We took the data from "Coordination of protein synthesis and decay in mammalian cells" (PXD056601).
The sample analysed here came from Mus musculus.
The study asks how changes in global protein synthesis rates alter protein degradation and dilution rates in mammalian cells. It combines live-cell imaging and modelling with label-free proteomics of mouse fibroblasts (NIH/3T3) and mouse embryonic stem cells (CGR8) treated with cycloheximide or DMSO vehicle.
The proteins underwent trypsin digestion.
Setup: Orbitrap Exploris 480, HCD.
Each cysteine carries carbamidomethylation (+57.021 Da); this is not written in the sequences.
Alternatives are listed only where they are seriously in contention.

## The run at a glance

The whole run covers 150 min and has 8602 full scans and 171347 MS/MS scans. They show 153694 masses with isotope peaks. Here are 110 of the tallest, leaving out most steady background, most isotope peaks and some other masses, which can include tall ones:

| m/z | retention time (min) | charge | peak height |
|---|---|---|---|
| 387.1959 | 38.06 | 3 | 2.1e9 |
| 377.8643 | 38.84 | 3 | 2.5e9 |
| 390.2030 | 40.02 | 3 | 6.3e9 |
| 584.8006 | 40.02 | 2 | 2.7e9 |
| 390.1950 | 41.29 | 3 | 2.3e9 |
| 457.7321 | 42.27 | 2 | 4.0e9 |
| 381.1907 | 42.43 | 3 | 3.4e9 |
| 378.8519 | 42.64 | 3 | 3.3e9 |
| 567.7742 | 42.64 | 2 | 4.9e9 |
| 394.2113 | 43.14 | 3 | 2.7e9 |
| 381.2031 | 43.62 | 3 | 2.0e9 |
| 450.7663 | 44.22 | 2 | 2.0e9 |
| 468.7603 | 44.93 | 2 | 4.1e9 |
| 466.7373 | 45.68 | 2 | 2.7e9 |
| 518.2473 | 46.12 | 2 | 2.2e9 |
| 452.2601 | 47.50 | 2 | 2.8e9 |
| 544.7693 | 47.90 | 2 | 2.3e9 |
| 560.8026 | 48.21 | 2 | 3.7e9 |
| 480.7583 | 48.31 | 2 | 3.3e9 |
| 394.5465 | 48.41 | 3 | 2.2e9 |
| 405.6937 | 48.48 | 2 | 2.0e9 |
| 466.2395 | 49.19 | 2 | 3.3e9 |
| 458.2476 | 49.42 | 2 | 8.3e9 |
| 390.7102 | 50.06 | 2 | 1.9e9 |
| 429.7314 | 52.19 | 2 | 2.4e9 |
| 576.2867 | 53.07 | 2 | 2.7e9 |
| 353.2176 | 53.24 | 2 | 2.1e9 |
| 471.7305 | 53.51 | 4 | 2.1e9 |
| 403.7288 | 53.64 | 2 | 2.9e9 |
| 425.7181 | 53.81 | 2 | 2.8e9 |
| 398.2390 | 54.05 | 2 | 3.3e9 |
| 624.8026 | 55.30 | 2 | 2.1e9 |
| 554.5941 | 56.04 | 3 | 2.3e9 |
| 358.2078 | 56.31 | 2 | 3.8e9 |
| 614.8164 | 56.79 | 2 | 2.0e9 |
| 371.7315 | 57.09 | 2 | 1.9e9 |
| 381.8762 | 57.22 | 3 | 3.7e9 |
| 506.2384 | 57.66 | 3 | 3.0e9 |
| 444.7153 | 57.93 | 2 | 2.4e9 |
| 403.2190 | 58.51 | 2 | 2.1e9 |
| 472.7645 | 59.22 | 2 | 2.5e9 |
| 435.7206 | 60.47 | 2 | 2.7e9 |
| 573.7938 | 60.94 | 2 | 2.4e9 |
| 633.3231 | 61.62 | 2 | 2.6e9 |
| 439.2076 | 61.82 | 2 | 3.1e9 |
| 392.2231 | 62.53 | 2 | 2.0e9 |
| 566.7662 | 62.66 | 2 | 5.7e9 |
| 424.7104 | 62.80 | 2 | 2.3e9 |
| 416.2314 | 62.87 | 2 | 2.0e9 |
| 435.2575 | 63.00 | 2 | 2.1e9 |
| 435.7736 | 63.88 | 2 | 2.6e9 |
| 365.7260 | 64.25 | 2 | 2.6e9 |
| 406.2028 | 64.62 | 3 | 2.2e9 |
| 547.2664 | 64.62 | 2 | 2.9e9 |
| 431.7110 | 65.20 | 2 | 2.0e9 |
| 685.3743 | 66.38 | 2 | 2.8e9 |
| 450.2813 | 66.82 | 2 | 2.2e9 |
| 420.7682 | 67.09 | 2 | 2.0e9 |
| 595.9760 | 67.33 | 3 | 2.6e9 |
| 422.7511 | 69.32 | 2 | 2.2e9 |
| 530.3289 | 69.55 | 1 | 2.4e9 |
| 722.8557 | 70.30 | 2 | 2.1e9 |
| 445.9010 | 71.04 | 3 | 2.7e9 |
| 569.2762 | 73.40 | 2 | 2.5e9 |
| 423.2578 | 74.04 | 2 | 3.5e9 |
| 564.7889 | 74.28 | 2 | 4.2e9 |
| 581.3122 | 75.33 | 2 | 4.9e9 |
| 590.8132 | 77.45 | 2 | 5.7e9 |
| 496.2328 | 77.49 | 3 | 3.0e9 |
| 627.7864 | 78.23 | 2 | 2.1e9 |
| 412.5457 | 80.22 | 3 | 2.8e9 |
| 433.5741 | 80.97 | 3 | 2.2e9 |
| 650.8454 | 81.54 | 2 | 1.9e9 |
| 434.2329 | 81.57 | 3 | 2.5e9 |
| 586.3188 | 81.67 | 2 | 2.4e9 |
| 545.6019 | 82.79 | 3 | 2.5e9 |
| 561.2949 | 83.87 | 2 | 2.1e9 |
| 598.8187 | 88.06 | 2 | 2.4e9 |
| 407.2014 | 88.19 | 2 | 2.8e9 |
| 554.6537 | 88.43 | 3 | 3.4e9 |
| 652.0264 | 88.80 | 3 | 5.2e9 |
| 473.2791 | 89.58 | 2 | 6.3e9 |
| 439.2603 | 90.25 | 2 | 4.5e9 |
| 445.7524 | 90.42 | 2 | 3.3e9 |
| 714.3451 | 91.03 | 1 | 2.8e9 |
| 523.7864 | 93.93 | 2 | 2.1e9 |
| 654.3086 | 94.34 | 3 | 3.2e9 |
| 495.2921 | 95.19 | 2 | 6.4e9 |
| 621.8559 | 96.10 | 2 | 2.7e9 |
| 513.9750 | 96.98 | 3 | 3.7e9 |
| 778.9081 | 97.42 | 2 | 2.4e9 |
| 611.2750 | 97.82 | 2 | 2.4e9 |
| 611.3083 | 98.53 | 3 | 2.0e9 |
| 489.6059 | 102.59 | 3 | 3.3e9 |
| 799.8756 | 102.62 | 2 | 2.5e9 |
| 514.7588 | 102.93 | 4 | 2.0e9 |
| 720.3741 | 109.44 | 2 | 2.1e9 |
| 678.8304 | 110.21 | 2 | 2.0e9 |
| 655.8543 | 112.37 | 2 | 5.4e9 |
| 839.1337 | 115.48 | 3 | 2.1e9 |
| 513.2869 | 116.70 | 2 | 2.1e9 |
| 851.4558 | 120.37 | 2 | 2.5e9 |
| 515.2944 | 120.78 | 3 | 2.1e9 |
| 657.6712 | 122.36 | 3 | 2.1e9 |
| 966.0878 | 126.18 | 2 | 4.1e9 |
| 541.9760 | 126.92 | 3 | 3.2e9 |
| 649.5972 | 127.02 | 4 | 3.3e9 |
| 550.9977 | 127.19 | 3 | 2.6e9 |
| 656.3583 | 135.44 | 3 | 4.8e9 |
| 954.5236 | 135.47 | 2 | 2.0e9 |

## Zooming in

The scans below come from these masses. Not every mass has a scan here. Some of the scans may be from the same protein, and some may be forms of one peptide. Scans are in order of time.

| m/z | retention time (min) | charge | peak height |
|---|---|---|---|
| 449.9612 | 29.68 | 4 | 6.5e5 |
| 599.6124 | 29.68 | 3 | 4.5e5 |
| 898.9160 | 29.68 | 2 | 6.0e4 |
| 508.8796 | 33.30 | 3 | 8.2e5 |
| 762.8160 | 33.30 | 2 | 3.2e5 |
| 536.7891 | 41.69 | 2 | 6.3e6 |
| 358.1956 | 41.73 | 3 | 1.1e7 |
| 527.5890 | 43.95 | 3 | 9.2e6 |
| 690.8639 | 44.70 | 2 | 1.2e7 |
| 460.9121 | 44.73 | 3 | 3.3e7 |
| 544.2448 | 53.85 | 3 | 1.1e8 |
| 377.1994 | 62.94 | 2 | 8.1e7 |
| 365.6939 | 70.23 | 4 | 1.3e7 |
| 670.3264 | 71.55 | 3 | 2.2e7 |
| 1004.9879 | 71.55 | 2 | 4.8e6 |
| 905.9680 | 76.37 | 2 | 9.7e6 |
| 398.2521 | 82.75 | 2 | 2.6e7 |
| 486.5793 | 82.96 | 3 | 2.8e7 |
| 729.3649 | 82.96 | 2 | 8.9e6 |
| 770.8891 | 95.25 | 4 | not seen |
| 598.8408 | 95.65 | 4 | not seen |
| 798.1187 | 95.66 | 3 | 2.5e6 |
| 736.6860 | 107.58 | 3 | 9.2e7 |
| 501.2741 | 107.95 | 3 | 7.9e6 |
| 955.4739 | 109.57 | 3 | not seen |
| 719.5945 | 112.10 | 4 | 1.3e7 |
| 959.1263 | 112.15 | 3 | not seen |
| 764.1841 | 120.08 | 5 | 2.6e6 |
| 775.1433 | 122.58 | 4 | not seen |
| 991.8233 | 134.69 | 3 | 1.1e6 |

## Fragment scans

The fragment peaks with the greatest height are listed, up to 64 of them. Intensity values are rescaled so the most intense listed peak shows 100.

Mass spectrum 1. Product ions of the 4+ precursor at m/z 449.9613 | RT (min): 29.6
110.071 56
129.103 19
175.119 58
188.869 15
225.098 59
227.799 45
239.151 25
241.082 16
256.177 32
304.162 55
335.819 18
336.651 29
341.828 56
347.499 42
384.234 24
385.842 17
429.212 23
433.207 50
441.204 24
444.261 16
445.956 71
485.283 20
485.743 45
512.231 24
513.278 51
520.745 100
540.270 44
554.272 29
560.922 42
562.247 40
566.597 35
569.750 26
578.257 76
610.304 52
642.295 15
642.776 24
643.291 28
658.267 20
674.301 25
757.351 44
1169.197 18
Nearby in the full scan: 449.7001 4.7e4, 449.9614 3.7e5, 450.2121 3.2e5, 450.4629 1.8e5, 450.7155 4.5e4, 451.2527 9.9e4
Ion assignments: 175.119: y1 +R, 304.162: y2 +E, 433.207: y3 +E, 562.247: y4 +E, 520.745: y8++, 347.499: y8+++, 578.257: y9++ +D, 385.842: y9+++, 642.776: y10++ +E, 566.597: y13+++ +RQE, 256.177: b2 +VR, 384.234: b3 +Q, 513.278: b4 +E, 757.351: b6 +ED, 485.743: b8++ +GR, 554.272: b9++ +H, 336.651: y5-H2O++, 512.231: y8-NH3++, 569.750: y9-NH3++, 239.151: b2-NH3, 674.301: b11-NH3++, 485.283: a4, 110.071: imm. H
Suggested sequence: VRQEEDGRHQEEER - confident

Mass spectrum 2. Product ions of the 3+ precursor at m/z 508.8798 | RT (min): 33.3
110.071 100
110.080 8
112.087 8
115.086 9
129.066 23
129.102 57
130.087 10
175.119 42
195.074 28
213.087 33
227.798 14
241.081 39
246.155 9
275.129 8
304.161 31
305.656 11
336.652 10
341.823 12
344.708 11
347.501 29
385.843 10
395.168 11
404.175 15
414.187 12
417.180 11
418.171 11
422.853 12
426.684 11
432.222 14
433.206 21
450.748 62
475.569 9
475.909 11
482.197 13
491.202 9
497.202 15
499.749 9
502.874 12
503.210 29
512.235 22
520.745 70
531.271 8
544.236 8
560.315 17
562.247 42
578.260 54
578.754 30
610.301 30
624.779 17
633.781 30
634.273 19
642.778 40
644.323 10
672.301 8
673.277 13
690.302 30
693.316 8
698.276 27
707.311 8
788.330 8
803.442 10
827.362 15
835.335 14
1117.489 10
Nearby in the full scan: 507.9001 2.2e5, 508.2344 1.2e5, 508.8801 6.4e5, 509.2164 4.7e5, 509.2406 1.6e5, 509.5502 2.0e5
Relative to scan 1, this peptide measures about 272.20 Da lighter. The peaks in common include that scan's y1, y2, y3, y4, y8++, y9++, y9+++ and y10++. Shifted by that mass, divided by the ion's charge: scan 1's b4 to 241.081 (b2 here), b9++ to 418.171 (b7++ here).
Ion assignments: 175.119: y1 +R, 304.161: y2 +E, 433.206: y3 +E, 562.247: y4 +E, 690.302: y5 +Q, 827.362: y6 +H, 414.187: y6++, 520.745: y8++ +GR, 578.260: y9++ +D, 385.843: y9+++, 642.778: y10++ +E, 707.311: y11++ +E, 241.081: b2 +[Gln->pyro-Glu]-QE, 698.276: b6, 835.335: b7 +H, 418.171: b7++, 482.197: b8++ +Q, 544.236: y4-H2O, 672.301: y5-H2O, 673.277: y5-NH3, 336.652: y5-H2O++, 512.235: y8-NH3++, 633.781: y10-H2O++, 634.273: y10-NH3++, 213.087: a2, 502.874: precursor-H2O+++, 503.210: precursor-NH3+++, 395.168: HQE internal, 110.071: imm. H, 112.087: imm. R-NH3
Suggested sequence: [Gln->pyro-Glu]-QEEDGRHQEEER - confident

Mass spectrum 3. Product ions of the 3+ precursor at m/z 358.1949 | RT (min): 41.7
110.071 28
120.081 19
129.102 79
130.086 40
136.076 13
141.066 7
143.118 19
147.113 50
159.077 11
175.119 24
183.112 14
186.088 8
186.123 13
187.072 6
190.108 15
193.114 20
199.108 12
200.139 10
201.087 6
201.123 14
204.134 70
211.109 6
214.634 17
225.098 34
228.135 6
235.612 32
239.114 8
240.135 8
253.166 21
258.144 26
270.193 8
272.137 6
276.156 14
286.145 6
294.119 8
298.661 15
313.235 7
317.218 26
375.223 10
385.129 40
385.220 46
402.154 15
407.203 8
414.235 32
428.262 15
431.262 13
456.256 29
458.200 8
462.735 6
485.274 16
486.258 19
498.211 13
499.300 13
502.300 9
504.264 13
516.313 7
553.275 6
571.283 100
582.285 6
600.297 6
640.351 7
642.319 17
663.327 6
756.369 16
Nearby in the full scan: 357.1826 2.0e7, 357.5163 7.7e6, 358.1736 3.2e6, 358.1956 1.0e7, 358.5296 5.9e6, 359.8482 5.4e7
Ion assignments: 147.113: y1 +K, 204.134: y2 +G, 317.218: y3 +L, 431.262: y4 +N, 502.300: y5 +A, 270.193: b2 +LR, 385.220: b3 +D, 193.114: b3++, 456.256: b4 +A, 571.283: b5 +D, 286.145: b5++, 642.319: b6 +A, 756.369: b7 +N, 129.102: y1-H2O, 130.086: y1-NH3, 186.123: y2-H2O, 414.235: y4-NH3, 485.274: y5-NH3, 600.297: y6-NH3, 253.166: b2-NH3, 553.275: b5-H2O, 428.262: a4, 159.077: DA-CO internal, 186.088: AN internal, 187.072: DA internal, 200.139: NL-CO internal, 228.135: NL internal, 272.137: RD internal, 458.200: RDAD internal
Suggested sequence: LRDADANLGK - confident

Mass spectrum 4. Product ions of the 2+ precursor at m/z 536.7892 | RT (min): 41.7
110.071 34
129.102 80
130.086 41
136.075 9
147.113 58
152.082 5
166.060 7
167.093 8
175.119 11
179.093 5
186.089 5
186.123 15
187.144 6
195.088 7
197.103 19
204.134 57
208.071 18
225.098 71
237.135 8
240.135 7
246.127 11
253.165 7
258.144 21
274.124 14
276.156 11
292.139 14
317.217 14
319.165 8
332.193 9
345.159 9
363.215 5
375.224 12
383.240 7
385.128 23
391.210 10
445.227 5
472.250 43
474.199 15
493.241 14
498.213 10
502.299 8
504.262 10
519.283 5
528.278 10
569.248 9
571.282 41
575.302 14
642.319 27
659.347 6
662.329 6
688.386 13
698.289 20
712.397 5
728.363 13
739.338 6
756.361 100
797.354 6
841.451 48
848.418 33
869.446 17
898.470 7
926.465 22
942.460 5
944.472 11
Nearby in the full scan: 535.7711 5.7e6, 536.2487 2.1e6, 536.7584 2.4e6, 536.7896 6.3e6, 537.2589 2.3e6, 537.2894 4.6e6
Same neutral mass as scan 3, at another charge and at about the same time. The peaks in common include scan 3's b5, b6, b7, y1, y2, y3 and y5.
Ion assignments: 147.113: y1 +K, 204.134: y2 +G, 317.217: y3 +L, 502.299: y5 +AN, 571.282: b5, 642.319: b6 +A, 756.361: b7 +N, 869.446: b8 +L, 926.465: b9 +G, 129.102: y1-H2O, 130.086: y1-NH3, 186.123: y2-H2O, 942.460: y9-NH3, 253.165: b2-NH3, 739.338: b7-NH3, 728.363: a7, 841.451: a8, 898.470: a9, 528.278: precursor-NH3++
Suggested sequence: LRDADANLGK - confident
Looks chimeric with: SHCIAEVEK, 2+, precursor 536.76. Ions: 225.098: b2, 276.156: y2, 375.224: y3, 385.128: b3, 498.213: b4, 504.262: y4, 569.248: b5, 575.302: y5, 688.386: y6, 698.289: b6, 797.354: b7, 848.418: y7

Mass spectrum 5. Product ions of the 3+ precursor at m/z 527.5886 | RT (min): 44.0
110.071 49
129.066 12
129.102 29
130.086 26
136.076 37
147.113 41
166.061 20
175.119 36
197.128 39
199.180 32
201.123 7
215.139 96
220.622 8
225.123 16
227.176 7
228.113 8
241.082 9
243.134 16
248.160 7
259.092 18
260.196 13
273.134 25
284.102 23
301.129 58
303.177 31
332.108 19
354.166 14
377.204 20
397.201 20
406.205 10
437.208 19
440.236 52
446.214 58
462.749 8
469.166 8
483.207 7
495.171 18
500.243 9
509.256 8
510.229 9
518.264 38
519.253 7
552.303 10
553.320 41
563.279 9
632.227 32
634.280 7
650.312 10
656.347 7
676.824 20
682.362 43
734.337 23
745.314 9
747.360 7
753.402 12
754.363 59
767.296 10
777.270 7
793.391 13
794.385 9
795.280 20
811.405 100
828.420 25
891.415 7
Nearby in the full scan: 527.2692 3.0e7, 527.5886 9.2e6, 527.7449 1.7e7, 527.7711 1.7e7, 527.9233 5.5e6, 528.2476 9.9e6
Ion assignments: 175.119: y1 +R, 563.279: y5, 650.312: y6 +S, 676.824: y13++, 734.337: y14++ +D, 273.134: y5-H2O++, 201.123: a2
Suggested sequence: LDSDRVSSASSTAER - probable
Looks chimeric with: YHSDEYIK, 2+, precursor 527.75. Ions: 147.113: y1, 260.196: y2, 301.129: b2, 552.303: y4, 632.227: b5, 754.363: y6, 891.415: y7

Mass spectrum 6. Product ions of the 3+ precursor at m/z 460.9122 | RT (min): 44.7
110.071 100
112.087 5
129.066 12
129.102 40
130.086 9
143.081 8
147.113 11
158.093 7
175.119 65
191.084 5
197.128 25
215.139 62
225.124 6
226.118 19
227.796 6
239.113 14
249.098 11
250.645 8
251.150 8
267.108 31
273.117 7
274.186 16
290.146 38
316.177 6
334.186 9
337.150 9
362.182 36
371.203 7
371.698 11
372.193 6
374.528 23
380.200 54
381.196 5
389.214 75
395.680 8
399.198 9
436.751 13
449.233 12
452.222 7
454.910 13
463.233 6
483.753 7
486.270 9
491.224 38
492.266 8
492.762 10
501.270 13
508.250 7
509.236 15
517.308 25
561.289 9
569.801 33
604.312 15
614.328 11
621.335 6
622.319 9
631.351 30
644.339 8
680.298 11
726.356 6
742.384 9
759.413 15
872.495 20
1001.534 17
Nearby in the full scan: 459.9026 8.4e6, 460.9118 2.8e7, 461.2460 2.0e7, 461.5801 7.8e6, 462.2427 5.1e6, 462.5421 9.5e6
Ion assignments: 175.119: y1 +R, 290.146: y2 +D, 389.214: y3 +V, 517.308: y4 +K, 631.351: y5 +N, 316.177: y5++, 759.413: y6 +Q, 872.495: y7 +L, 436.751: y7++, 1001.534: y8 +E, 501.270: y8++, 569.801: y9++ +H, 509.236: b4, 622.319: b5 +L, 158.093: y1-NH3, 273.117: y2-NH3, 371.203: y3-H2O, 250.645: y4-NH3++, 614.328: y5-NH3, 742.384: y6-NH3, 371.698: y6-NH3++, 492.266: y8-H2O++, 492.762: y8-NH3++, 561.289: y9-NH3++, 225.124: b2-H2O, 362.182: b3-H2O, 491.224: b4-H2O, 604.312: b5-H2O, 215.139: a2, 454.910: precursor-H2O+++, 239.113: HE-CO internal, 249.098: HE-H2O internal, 251.150: IH internal, 267.108: HE internal, 508.250: HELQ internal, 110.071: imm. H, 112.087: imm. R-NH3
Suggested sequence: EIHELQNKVDR - confident

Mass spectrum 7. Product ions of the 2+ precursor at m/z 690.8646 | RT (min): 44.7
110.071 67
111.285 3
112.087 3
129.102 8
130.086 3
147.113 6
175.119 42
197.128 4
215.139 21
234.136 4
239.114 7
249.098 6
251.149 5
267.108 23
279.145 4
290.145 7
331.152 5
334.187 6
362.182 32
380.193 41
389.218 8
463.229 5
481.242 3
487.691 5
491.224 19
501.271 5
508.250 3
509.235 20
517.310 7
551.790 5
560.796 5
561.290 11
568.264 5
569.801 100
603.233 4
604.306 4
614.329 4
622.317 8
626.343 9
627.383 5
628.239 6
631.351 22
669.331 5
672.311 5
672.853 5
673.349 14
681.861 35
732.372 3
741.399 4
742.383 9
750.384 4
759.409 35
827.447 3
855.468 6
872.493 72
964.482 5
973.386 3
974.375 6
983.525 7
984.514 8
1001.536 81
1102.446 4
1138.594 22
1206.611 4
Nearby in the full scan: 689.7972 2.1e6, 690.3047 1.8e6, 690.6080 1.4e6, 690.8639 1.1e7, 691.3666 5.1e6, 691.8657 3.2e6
Same neutral mass as scan 6, at another charge and at about the same time. Shared peaks include scan 6's y3, y4, y5, y6, y7, y8, y8++ and y9++.
Ion assignments: 175.119: y1 +R, 290.145: y2 +D, 389.218: y3 +V, 517.310: y4 +K, 631.351: y5 +N, 759.409: y6 +Q, 872.493: y7 +L, 1001.536: y8 +E, 501.271: y8++, 1138.594: y9 +H, 569.801: y9++, 626.343: y10++ +I, 380.193: b3 +EIH, 509.235: b4 +E, 622.317: b5 +L, 750.384: b6 +Q, 1206.611: b10, 614.329: y5-NH3, 741.399: y6-H2O, 742.383: y6-NH3, 855.468: y7-NH3, 983.525: y8-H2O, 984.514: y8-NH3, 560.796: y9-H2O++, 561.290: y9-NH3++, 362.182: b3-H2O, 491.224: b4-H2O, 604.306: b5-H2O, 732.372: b6-H2O, 215.139: a2, 481.242: a4, 681.861: precursor-H2O++, 239.114: HE-CO internal, 249.098: HE-H2O internal, 251.149: IH internal, 267.108: HE internal, 508.250: HELQ internal, 110.071: imm. H, 112.087: imm. R-NH3
Suggested sequence: EIHELQNKVDR - confident

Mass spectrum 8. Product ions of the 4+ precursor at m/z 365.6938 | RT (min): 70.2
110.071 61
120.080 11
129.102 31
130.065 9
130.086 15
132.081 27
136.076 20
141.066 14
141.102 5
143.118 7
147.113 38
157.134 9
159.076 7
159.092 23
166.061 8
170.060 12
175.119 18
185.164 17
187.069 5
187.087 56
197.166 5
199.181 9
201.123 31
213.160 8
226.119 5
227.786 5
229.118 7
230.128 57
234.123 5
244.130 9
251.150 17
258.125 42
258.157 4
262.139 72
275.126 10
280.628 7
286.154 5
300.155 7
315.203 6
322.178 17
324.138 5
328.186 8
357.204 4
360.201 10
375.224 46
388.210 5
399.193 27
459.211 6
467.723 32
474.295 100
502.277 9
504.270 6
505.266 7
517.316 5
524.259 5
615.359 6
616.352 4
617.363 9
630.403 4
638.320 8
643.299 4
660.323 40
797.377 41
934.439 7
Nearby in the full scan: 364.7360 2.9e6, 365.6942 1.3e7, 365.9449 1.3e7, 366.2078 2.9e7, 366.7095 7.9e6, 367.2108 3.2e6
Ion assignments: 175.119: y1 +R, 360.201: y3 +AN, 660.323: y5 +WN, 797.377: y6 +H, 399.193: y6++, 934.439: y7 +H, 467.723: y7++, 638.320: y10++ +DII, 300.155: b3 +LAD, 643.299: y5-NH3, 459.211: y7-NH3++, 157.134: a2, 388.210: IHH internal, 110.071: imm. H, 159.092: imm. W
Suggested sequence: LADIIHHWNANR - confident

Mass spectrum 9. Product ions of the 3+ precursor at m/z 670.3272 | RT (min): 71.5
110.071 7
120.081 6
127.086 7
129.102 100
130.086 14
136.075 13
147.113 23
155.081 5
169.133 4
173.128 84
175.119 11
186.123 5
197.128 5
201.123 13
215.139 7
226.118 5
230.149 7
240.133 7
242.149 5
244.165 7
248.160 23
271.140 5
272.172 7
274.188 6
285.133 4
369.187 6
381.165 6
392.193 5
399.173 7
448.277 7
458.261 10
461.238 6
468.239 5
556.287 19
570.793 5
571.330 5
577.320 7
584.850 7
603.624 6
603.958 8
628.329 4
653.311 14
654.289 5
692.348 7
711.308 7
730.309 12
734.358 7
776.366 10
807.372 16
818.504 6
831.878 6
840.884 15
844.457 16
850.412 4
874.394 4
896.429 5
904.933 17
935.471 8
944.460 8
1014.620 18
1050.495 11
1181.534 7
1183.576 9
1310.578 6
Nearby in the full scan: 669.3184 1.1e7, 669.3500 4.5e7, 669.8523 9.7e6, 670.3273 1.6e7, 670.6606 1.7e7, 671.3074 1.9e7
Ion assignments: 147.113: y1 +K, 248.160: y2 +T, 448.277: y4 +SL, 577.320: y5 +E, 692.348: y6 +D, 807.372: y7 +D, 935.471: y8 +K, 468.239: y8++, 1050.495: y9 +D, 1181.534: y10 +M, 1310.578: y11 +E, 776.366: y13++ +LQ, 840.884: y14++ +E, 904.933: y15++ +K, 603.624: y15+++, 201.123: b2 +SL, 458.261: b4 +KE, 129.102: y1-H2O, 130.086: y1-NH3, 230.149: y2-H2O, 711.308: y12-NH3++, 831.878: y14-H2O++, 896.429: y15-NH3++, 173.128: a2, 197.128: LT-H2O internal, 215.139: LT internal, 242.149: LQ internal, 603.958: y15+++ isotope
Suggested sequence: SLKELQEMDKDDESLTK - confident

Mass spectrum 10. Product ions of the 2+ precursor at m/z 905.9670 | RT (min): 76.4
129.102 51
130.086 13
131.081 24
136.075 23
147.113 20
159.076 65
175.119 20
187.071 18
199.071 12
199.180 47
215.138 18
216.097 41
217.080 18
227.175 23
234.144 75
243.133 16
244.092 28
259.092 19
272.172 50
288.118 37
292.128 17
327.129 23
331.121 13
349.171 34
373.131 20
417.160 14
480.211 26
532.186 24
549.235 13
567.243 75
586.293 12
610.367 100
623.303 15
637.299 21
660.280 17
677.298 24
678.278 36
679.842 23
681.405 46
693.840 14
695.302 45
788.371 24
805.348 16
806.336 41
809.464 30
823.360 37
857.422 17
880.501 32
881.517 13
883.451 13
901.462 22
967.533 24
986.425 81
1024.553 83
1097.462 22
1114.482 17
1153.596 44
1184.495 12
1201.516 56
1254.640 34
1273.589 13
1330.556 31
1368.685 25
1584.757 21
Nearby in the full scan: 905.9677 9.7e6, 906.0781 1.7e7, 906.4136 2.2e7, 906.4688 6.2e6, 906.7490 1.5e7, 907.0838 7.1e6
Ion assignments: 175.119: y1 +R, 272.172: y2 +P, 610.367: y5 +PQL, 681.405: y6 +A, 809.464: y7 +Q, 880.501: y8 +A, 967.533: y9 +S, 1024.553: y10 +G, 1153.596: y11 +E, 1254.640: y12 +T, 1368.685: y13 +N, 1584.757: y15 +SE, 227.175: b2 +LI, 199.180: a2, 216.097: GSA internal
Suggested sequence: LISENTEGSAQAPQLPR - confident
Looks chimeric with: TGEEDKKINEELESQYQQSMDSK, 3+, precursor 906.08. Ions: 147.113: y1, 159.076: b2, 234.144: y2, 288.118: b3, 349.171: y3, 417.160: b4, 480.211: y4, 532.186: b5, 567.243: y5, 660.280: b6, 695.302: y6, 823.360: y7, 901.462: b8, 986.425: y8, 1114.482: y9, 1201.516: y10, 1273.589: b11, 1330.556: y11

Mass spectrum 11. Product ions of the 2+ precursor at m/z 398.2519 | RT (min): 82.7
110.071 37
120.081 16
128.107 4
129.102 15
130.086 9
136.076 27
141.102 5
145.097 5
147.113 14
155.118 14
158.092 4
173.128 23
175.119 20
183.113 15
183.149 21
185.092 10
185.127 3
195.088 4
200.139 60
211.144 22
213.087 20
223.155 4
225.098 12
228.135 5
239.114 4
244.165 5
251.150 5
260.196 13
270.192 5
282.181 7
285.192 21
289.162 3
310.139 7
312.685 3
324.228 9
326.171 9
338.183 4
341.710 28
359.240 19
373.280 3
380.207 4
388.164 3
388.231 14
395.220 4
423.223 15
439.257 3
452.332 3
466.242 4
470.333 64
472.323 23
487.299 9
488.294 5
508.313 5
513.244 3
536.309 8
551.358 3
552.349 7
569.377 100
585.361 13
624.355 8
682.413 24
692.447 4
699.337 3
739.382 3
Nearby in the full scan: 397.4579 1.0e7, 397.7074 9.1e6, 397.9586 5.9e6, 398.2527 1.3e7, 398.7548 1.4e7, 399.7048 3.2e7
Ion assignments: 147.113: y1 +K, 260.196: y2 +L, 373.280: y3 +L, 470.333: y4 +P, 585.361: y5 +D, 682.413: y6 +P, 341.710: y6++, 211.144: b2 +LP, 326.171: b3 +D, 423.223: b4 +P, 536.309: b5 +L, 129.102: y1-H2O, 130.086: y1-NH3, 183.149: a2, 508.313: a5, 310.139: PDP internal, 324.228: PLL internal, 439.257: DPLL internal
Suggested sequence: LPDPLLK - confident

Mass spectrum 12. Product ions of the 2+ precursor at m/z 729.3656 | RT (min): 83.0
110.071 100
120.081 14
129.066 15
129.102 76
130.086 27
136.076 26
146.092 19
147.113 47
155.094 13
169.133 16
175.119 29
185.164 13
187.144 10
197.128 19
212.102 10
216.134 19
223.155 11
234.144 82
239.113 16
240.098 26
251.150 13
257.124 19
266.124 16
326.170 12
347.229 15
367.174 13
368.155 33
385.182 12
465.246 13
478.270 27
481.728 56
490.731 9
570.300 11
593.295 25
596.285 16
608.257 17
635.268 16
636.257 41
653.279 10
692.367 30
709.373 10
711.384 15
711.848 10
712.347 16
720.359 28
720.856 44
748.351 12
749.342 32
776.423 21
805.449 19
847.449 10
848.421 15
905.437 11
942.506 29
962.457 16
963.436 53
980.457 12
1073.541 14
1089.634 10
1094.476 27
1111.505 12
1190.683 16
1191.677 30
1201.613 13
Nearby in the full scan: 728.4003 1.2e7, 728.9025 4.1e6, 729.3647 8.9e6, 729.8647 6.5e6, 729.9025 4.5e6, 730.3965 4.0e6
Ion assignments: 147.113: y1 +K, 234.144: y2 +S, 347.229: y3 +L, 478.270: y4 +M, 593.295: y5 +D, 692.367: y6 +V, 805.449: y7 +I, 942.506: y8 +H, 1073.541: y9 +M, 1201.613: y10 +Q, 257.124: b2 +QQ, 385.182: b3 +Q, 653.279: b5 +MH, 980.457: b8 +IVD, 490.731: b8++, 1111.505: b9 +M, 129.102: y1-H2O, 130.086: y1-NH3, 216.134: y2-H2O, 239.113: b2-H2O, 240.098: b2-NH3, 367.174: b3-H2O, 368.155: b3-NH3, 635.268: b5-H2O, 636.257: b5-NH3, 748.351: b6-H2O, 749.342: b6-NH3, 848.421: b7-NH3, 962.457: b8-H2O, 963.436: b8-NH3, 481.728: b8-H2O++, 1094.476: b9-NH3, 720.359: precursor-H2O++, 720.856: precursor-NH3++, 223.155: HI-CO internal, 251.150: HI internal, 465.246: HIVD internal, 110.071: imm. H
Suggested sequence: QQQMHIVDMLSK - confident

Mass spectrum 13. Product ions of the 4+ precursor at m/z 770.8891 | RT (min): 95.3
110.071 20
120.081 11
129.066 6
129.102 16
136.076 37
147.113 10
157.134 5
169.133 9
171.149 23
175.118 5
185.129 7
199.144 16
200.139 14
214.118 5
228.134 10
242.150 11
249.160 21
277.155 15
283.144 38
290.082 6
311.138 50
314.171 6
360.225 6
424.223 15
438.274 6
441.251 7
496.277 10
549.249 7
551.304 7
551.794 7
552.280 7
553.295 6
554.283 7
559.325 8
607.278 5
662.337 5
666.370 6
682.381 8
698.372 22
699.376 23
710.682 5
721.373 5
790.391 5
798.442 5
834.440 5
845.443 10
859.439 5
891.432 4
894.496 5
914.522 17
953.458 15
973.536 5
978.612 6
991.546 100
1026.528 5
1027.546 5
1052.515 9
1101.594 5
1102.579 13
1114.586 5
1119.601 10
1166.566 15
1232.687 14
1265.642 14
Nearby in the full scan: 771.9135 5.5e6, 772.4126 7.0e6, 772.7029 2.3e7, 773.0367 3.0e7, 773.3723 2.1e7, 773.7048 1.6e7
Ion assignments: 1166.566: y10, 199.144: b2 +VV, 171.149: a2, 110.071: imm. H, 136.076: imm. Y
Suggested sequence: VVVLESRPTENPAAHSNLYILAGHENSY - possible
Looks chimeric with: YIVNVYQISEEGK, 2+, precursor 771.39. Ions: 147.113: y1, 277.155: b2, 549.249: y5, 662.337: y6, 790.391: y7, 953.458: y8, 1265.642: y11

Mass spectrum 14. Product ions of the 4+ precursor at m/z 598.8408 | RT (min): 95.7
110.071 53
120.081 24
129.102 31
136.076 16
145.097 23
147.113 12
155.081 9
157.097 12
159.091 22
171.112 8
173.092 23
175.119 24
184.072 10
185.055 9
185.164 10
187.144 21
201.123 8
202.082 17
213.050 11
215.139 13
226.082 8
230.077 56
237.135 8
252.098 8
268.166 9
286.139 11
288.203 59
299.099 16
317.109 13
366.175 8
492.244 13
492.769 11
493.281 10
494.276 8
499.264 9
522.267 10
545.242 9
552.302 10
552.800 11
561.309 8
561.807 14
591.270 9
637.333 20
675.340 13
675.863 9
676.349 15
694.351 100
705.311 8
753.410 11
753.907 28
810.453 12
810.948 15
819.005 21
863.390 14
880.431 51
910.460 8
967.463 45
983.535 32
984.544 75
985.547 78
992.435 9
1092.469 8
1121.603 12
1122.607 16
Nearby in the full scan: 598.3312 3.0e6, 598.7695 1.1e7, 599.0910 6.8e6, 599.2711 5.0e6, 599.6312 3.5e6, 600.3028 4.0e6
Ion assignments: 147.113: y1 +K, 819.005: y14++, 1122.607: b10, 561.807: b10++, 129.102: y1-H2O, 226.082: b2-H2O, 552.800: b10-H2O++
Suggested sequence: ENAELAQPLRKEPEIITVTLK - possible

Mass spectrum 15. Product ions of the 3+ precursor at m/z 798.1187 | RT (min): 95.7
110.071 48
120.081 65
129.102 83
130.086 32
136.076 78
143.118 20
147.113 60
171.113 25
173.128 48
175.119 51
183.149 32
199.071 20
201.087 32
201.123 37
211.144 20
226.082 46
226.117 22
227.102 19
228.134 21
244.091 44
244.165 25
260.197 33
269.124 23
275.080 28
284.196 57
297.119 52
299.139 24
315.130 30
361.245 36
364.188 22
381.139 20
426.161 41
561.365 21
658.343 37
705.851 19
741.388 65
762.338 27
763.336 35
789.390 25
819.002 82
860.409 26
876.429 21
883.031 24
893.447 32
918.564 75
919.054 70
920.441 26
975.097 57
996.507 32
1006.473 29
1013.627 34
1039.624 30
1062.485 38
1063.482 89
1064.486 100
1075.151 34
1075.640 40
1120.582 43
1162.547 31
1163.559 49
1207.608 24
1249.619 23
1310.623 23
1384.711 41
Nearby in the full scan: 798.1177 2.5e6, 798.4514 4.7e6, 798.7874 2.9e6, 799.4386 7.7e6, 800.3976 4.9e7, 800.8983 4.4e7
Ion assignments: 147.113: y1 +K, 260.197: y2 +L, 361.245: y3 +T, 561.365: y5 +TV, 1013.627: y9, 819.002: y14++, 883.031: y15++ +Q, 918.564: y16++ +A, 975.097: y17++ +L, 1039.624: y18++ +E, 1075.151: y19++ +A, 244.091: b2 +EN, 315.130: b3 +A, 129.102: y1-H2O, 130.086: y1-NH3, 226.082: b2-H2O, 297.119: b3-H2O, 426.161: b4-H2O
Suggested sequence: ENAELAQPLRKEPEIITVTLK - confident

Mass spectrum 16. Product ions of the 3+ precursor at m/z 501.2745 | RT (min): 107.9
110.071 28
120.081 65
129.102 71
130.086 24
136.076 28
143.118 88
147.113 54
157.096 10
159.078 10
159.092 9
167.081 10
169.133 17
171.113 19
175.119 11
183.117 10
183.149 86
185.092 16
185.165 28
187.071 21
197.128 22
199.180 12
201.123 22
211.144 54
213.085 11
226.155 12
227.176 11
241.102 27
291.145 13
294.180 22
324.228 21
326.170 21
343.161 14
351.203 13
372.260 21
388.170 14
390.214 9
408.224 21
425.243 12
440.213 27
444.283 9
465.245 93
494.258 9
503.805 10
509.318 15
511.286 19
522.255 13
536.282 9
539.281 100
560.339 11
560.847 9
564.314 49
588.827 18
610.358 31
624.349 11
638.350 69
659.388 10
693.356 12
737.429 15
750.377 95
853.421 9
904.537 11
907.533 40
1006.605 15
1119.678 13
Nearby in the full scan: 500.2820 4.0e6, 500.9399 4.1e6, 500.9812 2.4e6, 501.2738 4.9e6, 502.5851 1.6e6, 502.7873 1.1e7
Ion assignments: 147.113: y1 +K, 294.180: y2 +F, 351.203: y3 +G, 408.224: y4 +G, 465.245: y5 +G, 564.314: y6 +V, 693.356: y7 +E, 750.377: y8 +G, 197.128: b2 +VP, 425.243: b4 +VE, 539.281: b5 +N, 638.350: b6 +V, 129.102: y1-H2O, 130.086: y1-NH3, 390.214: y4-H2O, 522.255: b5-NH3, 169.133: a2, 511.286: a5, 610.358: a6, 157.096: VG internal, 159.078: GE-CO internal, 187.071: GE internal, 326.170: PVE internal, 343.161: VEN internal, 440.213: PVEN internal, 120.081: imm. F
Suggested sequence: VPVENVLGEVGGGFK at M+1 - probable
Looks chimeric with: GIPILVGLLDHPKK, 3+, precursor 500.65. Ions: 171.113: b2, 372.260: y3, 509.318: y4, 624.349: y5, 737.429: y6, 907.533: y8, 1006.605: y9

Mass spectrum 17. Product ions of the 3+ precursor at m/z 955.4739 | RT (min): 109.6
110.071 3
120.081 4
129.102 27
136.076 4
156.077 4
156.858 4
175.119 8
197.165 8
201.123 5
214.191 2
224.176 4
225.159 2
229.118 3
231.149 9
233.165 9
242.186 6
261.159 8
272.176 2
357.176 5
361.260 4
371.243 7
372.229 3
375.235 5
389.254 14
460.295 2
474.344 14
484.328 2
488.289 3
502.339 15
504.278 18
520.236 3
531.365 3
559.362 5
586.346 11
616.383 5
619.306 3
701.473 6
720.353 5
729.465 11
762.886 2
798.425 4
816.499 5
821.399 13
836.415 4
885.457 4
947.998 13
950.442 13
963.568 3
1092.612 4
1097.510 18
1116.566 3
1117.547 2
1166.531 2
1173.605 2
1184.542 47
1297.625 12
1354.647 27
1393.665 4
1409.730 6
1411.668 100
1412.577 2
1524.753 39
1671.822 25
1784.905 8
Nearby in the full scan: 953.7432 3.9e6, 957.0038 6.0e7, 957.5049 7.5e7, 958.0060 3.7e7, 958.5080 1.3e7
Ion assignments: 175.119: y1 +R, 586.346: y4 +PWK, 798.425: y6 +PD, 885.457: y7 +S, 1116.566: y20++, 229.118: b2 +DL, 357.176: b3 +Q, 520.236: b4 +Y, 1173.605: b10-H2O, 201.123: a2, 136.076: imm. Y
Suggested sequence: DLQYITISKEELSSGDSLSPDPWKR - probable

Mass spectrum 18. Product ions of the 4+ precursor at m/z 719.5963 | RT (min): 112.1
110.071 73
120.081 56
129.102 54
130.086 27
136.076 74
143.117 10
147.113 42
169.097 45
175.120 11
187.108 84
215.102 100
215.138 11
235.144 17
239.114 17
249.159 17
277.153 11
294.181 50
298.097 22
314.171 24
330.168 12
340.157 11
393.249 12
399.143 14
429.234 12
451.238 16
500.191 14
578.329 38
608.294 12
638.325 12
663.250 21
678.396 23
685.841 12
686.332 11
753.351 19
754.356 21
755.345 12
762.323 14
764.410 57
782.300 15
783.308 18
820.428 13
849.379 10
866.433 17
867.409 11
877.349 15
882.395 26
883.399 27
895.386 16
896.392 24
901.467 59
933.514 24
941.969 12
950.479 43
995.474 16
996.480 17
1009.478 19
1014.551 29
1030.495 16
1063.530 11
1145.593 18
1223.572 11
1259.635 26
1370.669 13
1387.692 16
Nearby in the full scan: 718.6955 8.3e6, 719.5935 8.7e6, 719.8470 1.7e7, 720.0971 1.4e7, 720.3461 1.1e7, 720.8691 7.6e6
Ion assignments: 147.113: y1 +K, 294.181: y2 +F, 393.249: y3 +V, 578.329: y5 +GQ, 764.410: y6 +W, 901.467: y7 +H, 451.238: y7++, 1014.551: y8 +L, 1145.593: y9 +M, 1259.635: y10 +N, 1387.692: y11 +Q, 866.433: y15++, 950.479: y17++ +PA, 1030.495: y18++ +C, 215.102: b2 +VD, 314.171: b3 +V, 129.102: y1-H2O, 130.086: y1-NH3, 277.153: y2-NH3, 1370.669: y11-NH3, 685.841: y11-NH3++, 941.969: y17-NH3++, 187.108: a2, 169.097: PA internal, 239.114: TH internal, 298.097: HC internal, 399.143: THC internal, 500.191: TTHC internal, 110.071: imm. H, 120.081: imm. F, 136.076: imm. Y
Suggested sequence: VDVYTTHCPAGTSVQNMLHWGQVFK - confident
Looks chimeric with: EKPSFELSGALLEDTNTFR, 3+, precursor 718.70. Ions: 175.120: y1, 638.325: y5, 753.351: y6, 882.395: y7, 995.474: y8

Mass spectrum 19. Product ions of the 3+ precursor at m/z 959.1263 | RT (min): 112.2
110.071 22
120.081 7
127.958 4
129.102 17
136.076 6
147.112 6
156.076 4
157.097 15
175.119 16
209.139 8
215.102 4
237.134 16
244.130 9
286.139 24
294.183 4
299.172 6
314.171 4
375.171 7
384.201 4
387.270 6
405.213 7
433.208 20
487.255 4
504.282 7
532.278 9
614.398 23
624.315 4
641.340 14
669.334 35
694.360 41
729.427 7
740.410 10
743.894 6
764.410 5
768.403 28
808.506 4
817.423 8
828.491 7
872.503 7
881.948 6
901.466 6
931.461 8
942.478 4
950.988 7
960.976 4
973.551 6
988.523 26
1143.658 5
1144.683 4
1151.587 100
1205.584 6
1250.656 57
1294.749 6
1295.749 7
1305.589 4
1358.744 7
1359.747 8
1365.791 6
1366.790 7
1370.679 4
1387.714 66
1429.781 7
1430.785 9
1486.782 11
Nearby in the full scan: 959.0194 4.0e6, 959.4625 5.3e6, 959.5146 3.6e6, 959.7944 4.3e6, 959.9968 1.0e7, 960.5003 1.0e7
The same neutral mass as scan 18, in a different charge state and at about the same time. The peaks in common include scan 18's b2, b3, y1, y2, y6, y7 and y11.
Ion assignments: 147.112: y1 +K, 294.183: y2 +F, 764.410: y6, 901.466: y7 +H, 1387.714: y11, 694.360: y11++, 1486.782: y12 +V, 743.894: y12++, 215.102: b2 +VD, 314.171: b3 +V, 129.102: y1-H2O, 504.282: y4-NH3, 1370.679: y11-NH3, 110.071: imm. H, 120.081: imm. F, 136.076: imm. Y
Suggested sequence: VDVYTTHCPAGTSVQNMLHWGQVFK - probable
Looks chimeric with: SVGMIAGGTGITPM[Oxidation]LQVIR, 2+, precursor 959.02. Ions: 175.119: y1, 244.130: b3, 375.171: b4, 387.270: y3, 872.503: y7, 973.551: y8, 1143.658: y10, 1358.744: y13, 1429.781: y14

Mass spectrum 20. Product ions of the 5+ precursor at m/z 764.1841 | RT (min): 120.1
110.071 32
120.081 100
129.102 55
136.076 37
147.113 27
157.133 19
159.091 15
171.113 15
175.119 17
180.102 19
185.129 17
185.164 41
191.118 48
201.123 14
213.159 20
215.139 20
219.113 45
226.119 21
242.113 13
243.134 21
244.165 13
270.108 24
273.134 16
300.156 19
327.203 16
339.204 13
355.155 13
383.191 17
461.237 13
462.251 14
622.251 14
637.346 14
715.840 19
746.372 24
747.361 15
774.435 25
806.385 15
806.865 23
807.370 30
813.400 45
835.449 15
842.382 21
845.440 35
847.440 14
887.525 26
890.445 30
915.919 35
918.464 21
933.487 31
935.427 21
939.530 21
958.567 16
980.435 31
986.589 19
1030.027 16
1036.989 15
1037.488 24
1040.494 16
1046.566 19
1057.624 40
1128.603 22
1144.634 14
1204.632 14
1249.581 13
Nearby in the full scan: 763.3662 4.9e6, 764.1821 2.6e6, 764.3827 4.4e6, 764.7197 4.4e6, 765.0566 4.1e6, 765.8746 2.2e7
Ion assignments: 175.119: y1 +R, 462.251: y4 +GVM, 746.372: y6 +FH, 715.840: y12++, 185.129: b2 +LA, 300.156: b3 +D, 1030.027: b17++, 157.133: a2, 110.071: imm. H, 120.081: imm. F, 159.091: imm. W
Suggested sequence: LADIIHHWNANRLDLFEISQPTEDLEFHGVMR - possible

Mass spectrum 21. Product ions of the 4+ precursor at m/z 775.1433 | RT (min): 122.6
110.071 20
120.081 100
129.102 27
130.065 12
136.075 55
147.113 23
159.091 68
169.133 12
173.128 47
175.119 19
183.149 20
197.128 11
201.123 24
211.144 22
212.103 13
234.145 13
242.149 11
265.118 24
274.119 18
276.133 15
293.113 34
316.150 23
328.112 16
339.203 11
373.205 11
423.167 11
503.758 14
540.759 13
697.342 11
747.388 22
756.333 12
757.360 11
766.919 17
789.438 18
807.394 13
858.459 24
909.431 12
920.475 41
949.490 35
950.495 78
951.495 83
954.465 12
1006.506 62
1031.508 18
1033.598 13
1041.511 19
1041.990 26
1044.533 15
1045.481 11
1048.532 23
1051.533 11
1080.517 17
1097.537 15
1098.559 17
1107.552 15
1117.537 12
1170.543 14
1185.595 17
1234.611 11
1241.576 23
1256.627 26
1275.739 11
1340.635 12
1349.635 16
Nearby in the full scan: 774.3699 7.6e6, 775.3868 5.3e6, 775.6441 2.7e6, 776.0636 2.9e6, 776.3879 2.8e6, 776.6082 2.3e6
Ion assignments: 147.113: y1 +K, 756.333: y6, 1080.517: y9 +PNI, 540.759: y9++, 789.438: b14++, 129.102: y1-H2O, 120.081: imm. F, 136.075: imm. Y
Suggested sequence: IVQATTLLTMDKYVPDDIPNINSTCFK - possible
Looks chimeric with: SLDWQMDVDLLSK, 2+, precursor 775.38. Ions: 201.123: b2, 234.145: y2, 316.150: b3, 920.475: y8, 1048.532: y9, 1234.611: y10, 1349.635: y11

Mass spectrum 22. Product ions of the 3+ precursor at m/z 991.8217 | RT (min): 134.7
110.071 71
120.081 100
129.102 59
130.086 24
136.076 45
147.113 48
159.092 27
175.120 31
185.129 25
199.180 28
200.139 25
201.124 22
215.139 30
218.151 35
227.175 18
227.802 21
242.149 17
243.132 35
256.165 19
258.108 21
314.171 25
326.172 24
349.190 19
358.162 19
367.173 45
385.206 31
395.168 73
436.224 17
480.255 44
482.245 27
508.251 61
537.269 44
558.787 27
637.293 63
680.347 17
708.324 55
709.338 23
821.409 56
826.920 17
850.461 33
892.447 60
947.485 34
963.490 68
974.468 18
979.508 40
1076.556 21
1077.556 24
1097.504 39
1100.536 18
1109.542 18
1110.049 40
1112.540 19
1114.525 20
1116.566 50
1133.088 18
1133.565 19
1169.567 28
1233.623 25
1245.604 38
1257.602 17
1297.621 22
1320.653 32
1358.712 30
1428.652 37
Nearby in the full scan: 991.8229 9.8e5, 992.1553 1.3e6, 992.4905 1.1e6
Ion assignments: 147.113: y1 +K, 218.151: y2 +A, 349.190: y3 +M, 436.224: y4 +S, 537.269: y5 +T, 850.461: y8 +TLV, 979.508: y9 +E, 1116.566: y10 +H, 558.787: y10++, 1245.604: y11 +E, 1358.712: y12 +L, 826.920: y14++ +FF, 1133.088: y20++, 258.108: b3 +AAD, 395.168: b4 +H, 508.251: b5 +L, 637.293: b6 +E, 708.324: b7 +A, 821.409: b8 +L, 892.447: b9 +A, 963.490: b10 +A, 482.245: b10++, 1076.556: b11 +I, 1320.653: b13 +ED, 1112.540: b20++, 129.102: y1-H2O, 130.086: y1-NH3, 200.139: y2-H2O, 201.124: y2-NH3, 367.173: a4, 480.255: a5, 185.129: AL internal, 215.139: TL internal, 243.132: LE internal, 256.165: ALA internal, 314.171: LEA internal, 358.162: IED internal, 385.206: EALA internal, 110.071: imm. H, 120.081: imm. F, 1077.556: b11 isotope
Suggested sequence: AADHLEALAAIEDFFLEHETLVTSMAK at M+1 - probable

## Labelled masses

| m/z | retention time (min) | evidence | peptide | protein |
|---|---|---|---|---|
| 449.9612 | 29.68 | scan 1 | VRQEEDGRHQEEER | Afdn |
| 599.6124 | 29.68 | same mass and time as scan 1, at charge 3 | VRQEEDGRHQEEER | Afdn |
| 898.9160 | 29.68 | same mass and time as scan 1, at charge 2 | VRQEEDGRHQEEER | Afdn |
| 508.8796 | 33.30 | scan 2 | [Gln->pyro-Glu]-QEEDGRHQEEER | Afdn |
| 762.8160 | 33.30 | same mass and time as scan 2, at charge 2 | [Gln->pyro-Glu]-QEEDGRHQEEER | Afdn |
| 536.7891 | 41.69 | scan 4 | LRDADANLGK | Vti1a |
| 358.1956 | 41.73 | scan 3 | LRDADANLGK | Vti1a |
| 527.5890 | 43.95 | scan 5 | LDSDRVSSASSTAER | Afdn |
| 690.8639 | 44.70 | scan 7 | EIHELQNKVDR | Afdn |
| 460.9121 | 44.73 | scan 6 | EIHELQNKVDR | Afdn |
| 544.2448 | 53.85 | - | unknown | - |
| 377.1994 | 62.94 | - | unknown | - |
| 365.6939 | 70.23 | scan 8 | LADIIHHWNANR | Afdn |
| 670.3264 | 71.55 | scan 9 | SLKELQEMDKDDESLTK | Arhgdib |
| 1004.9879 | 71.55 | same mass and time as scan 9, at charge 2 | SLKELQEMDKDDESLTK | Arhgdib |
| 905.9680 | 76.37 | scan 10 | LISENTEGSAQAPQLPR | Map4k5 |
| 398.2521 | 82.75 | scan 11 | LPDPLLK | Lipa |
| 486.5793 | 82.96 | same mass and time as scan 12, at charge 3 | QQQMHIVDMLSK | Afdn |
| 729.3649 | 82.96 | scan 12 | QQQMHIVDMLSK | Afdn |
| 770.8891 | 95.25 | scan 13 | VVVLESRPTENPAAHSNLYILAGHENSY (uncertain) | Map4k5, if the peptide is right |
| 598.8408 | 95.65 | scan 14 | ENAELAQPLRKEPEIITVTLK (uncertain) | Afdn, if the peptide is right |
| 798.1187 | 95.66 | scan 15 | ENAELAQPLRKEPEIITVTLK | Afdn |
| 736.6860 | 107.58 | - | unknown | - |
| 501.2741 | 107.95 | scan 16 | VPVENVLGEVGGGFK at M+1 | Acad9 |
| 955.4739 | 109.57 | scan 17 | DLQYITISKEELSSGDSLSPDPWKR | Afdn |
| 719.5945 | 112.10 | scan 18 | VDVYTTHCPAGTSVQNMLHWGQVFK | Lipa |
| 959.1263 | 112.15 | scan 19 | VDVYTTHCPAGTSVQNMLHWGQVFK | Lipa |
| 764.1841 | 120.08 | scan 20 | LADIIHHWNANRLDLFEISQPTEDLEFHGVMR (uncertain) | Afdn, if the peptide is right |
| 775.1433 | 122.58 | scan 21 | IVQATTLLTMDKYVPDDIPNINSTCFK (uncertain) | Afdn, if the peptide is right |
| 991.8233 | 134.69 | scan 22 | AADHLEALAAIEDFFLEHETLVTSMAK at M+1 | Eif2b5 |

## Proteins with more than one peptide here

- Scans 1, 2, 5, 6, 7, 8, 12, 15 and 17: 8 peptides of Afadin (Afdn, Q9QZQ1). These scans cover residues 13-24, 555-569, 993-1013, 1492-1516, 1525-1547 and 1626-1639 of its 1820 residues. Scans 14, 20 and 21 may belong here too.
- Scans 11, 18 and 19: 2 peptides of Lysosomal acid lipase/cholesteryl ester hydrolase (Lipa, Q9Z0M5). These scans cover residues 217-223 and 275-299 of its 397 residues.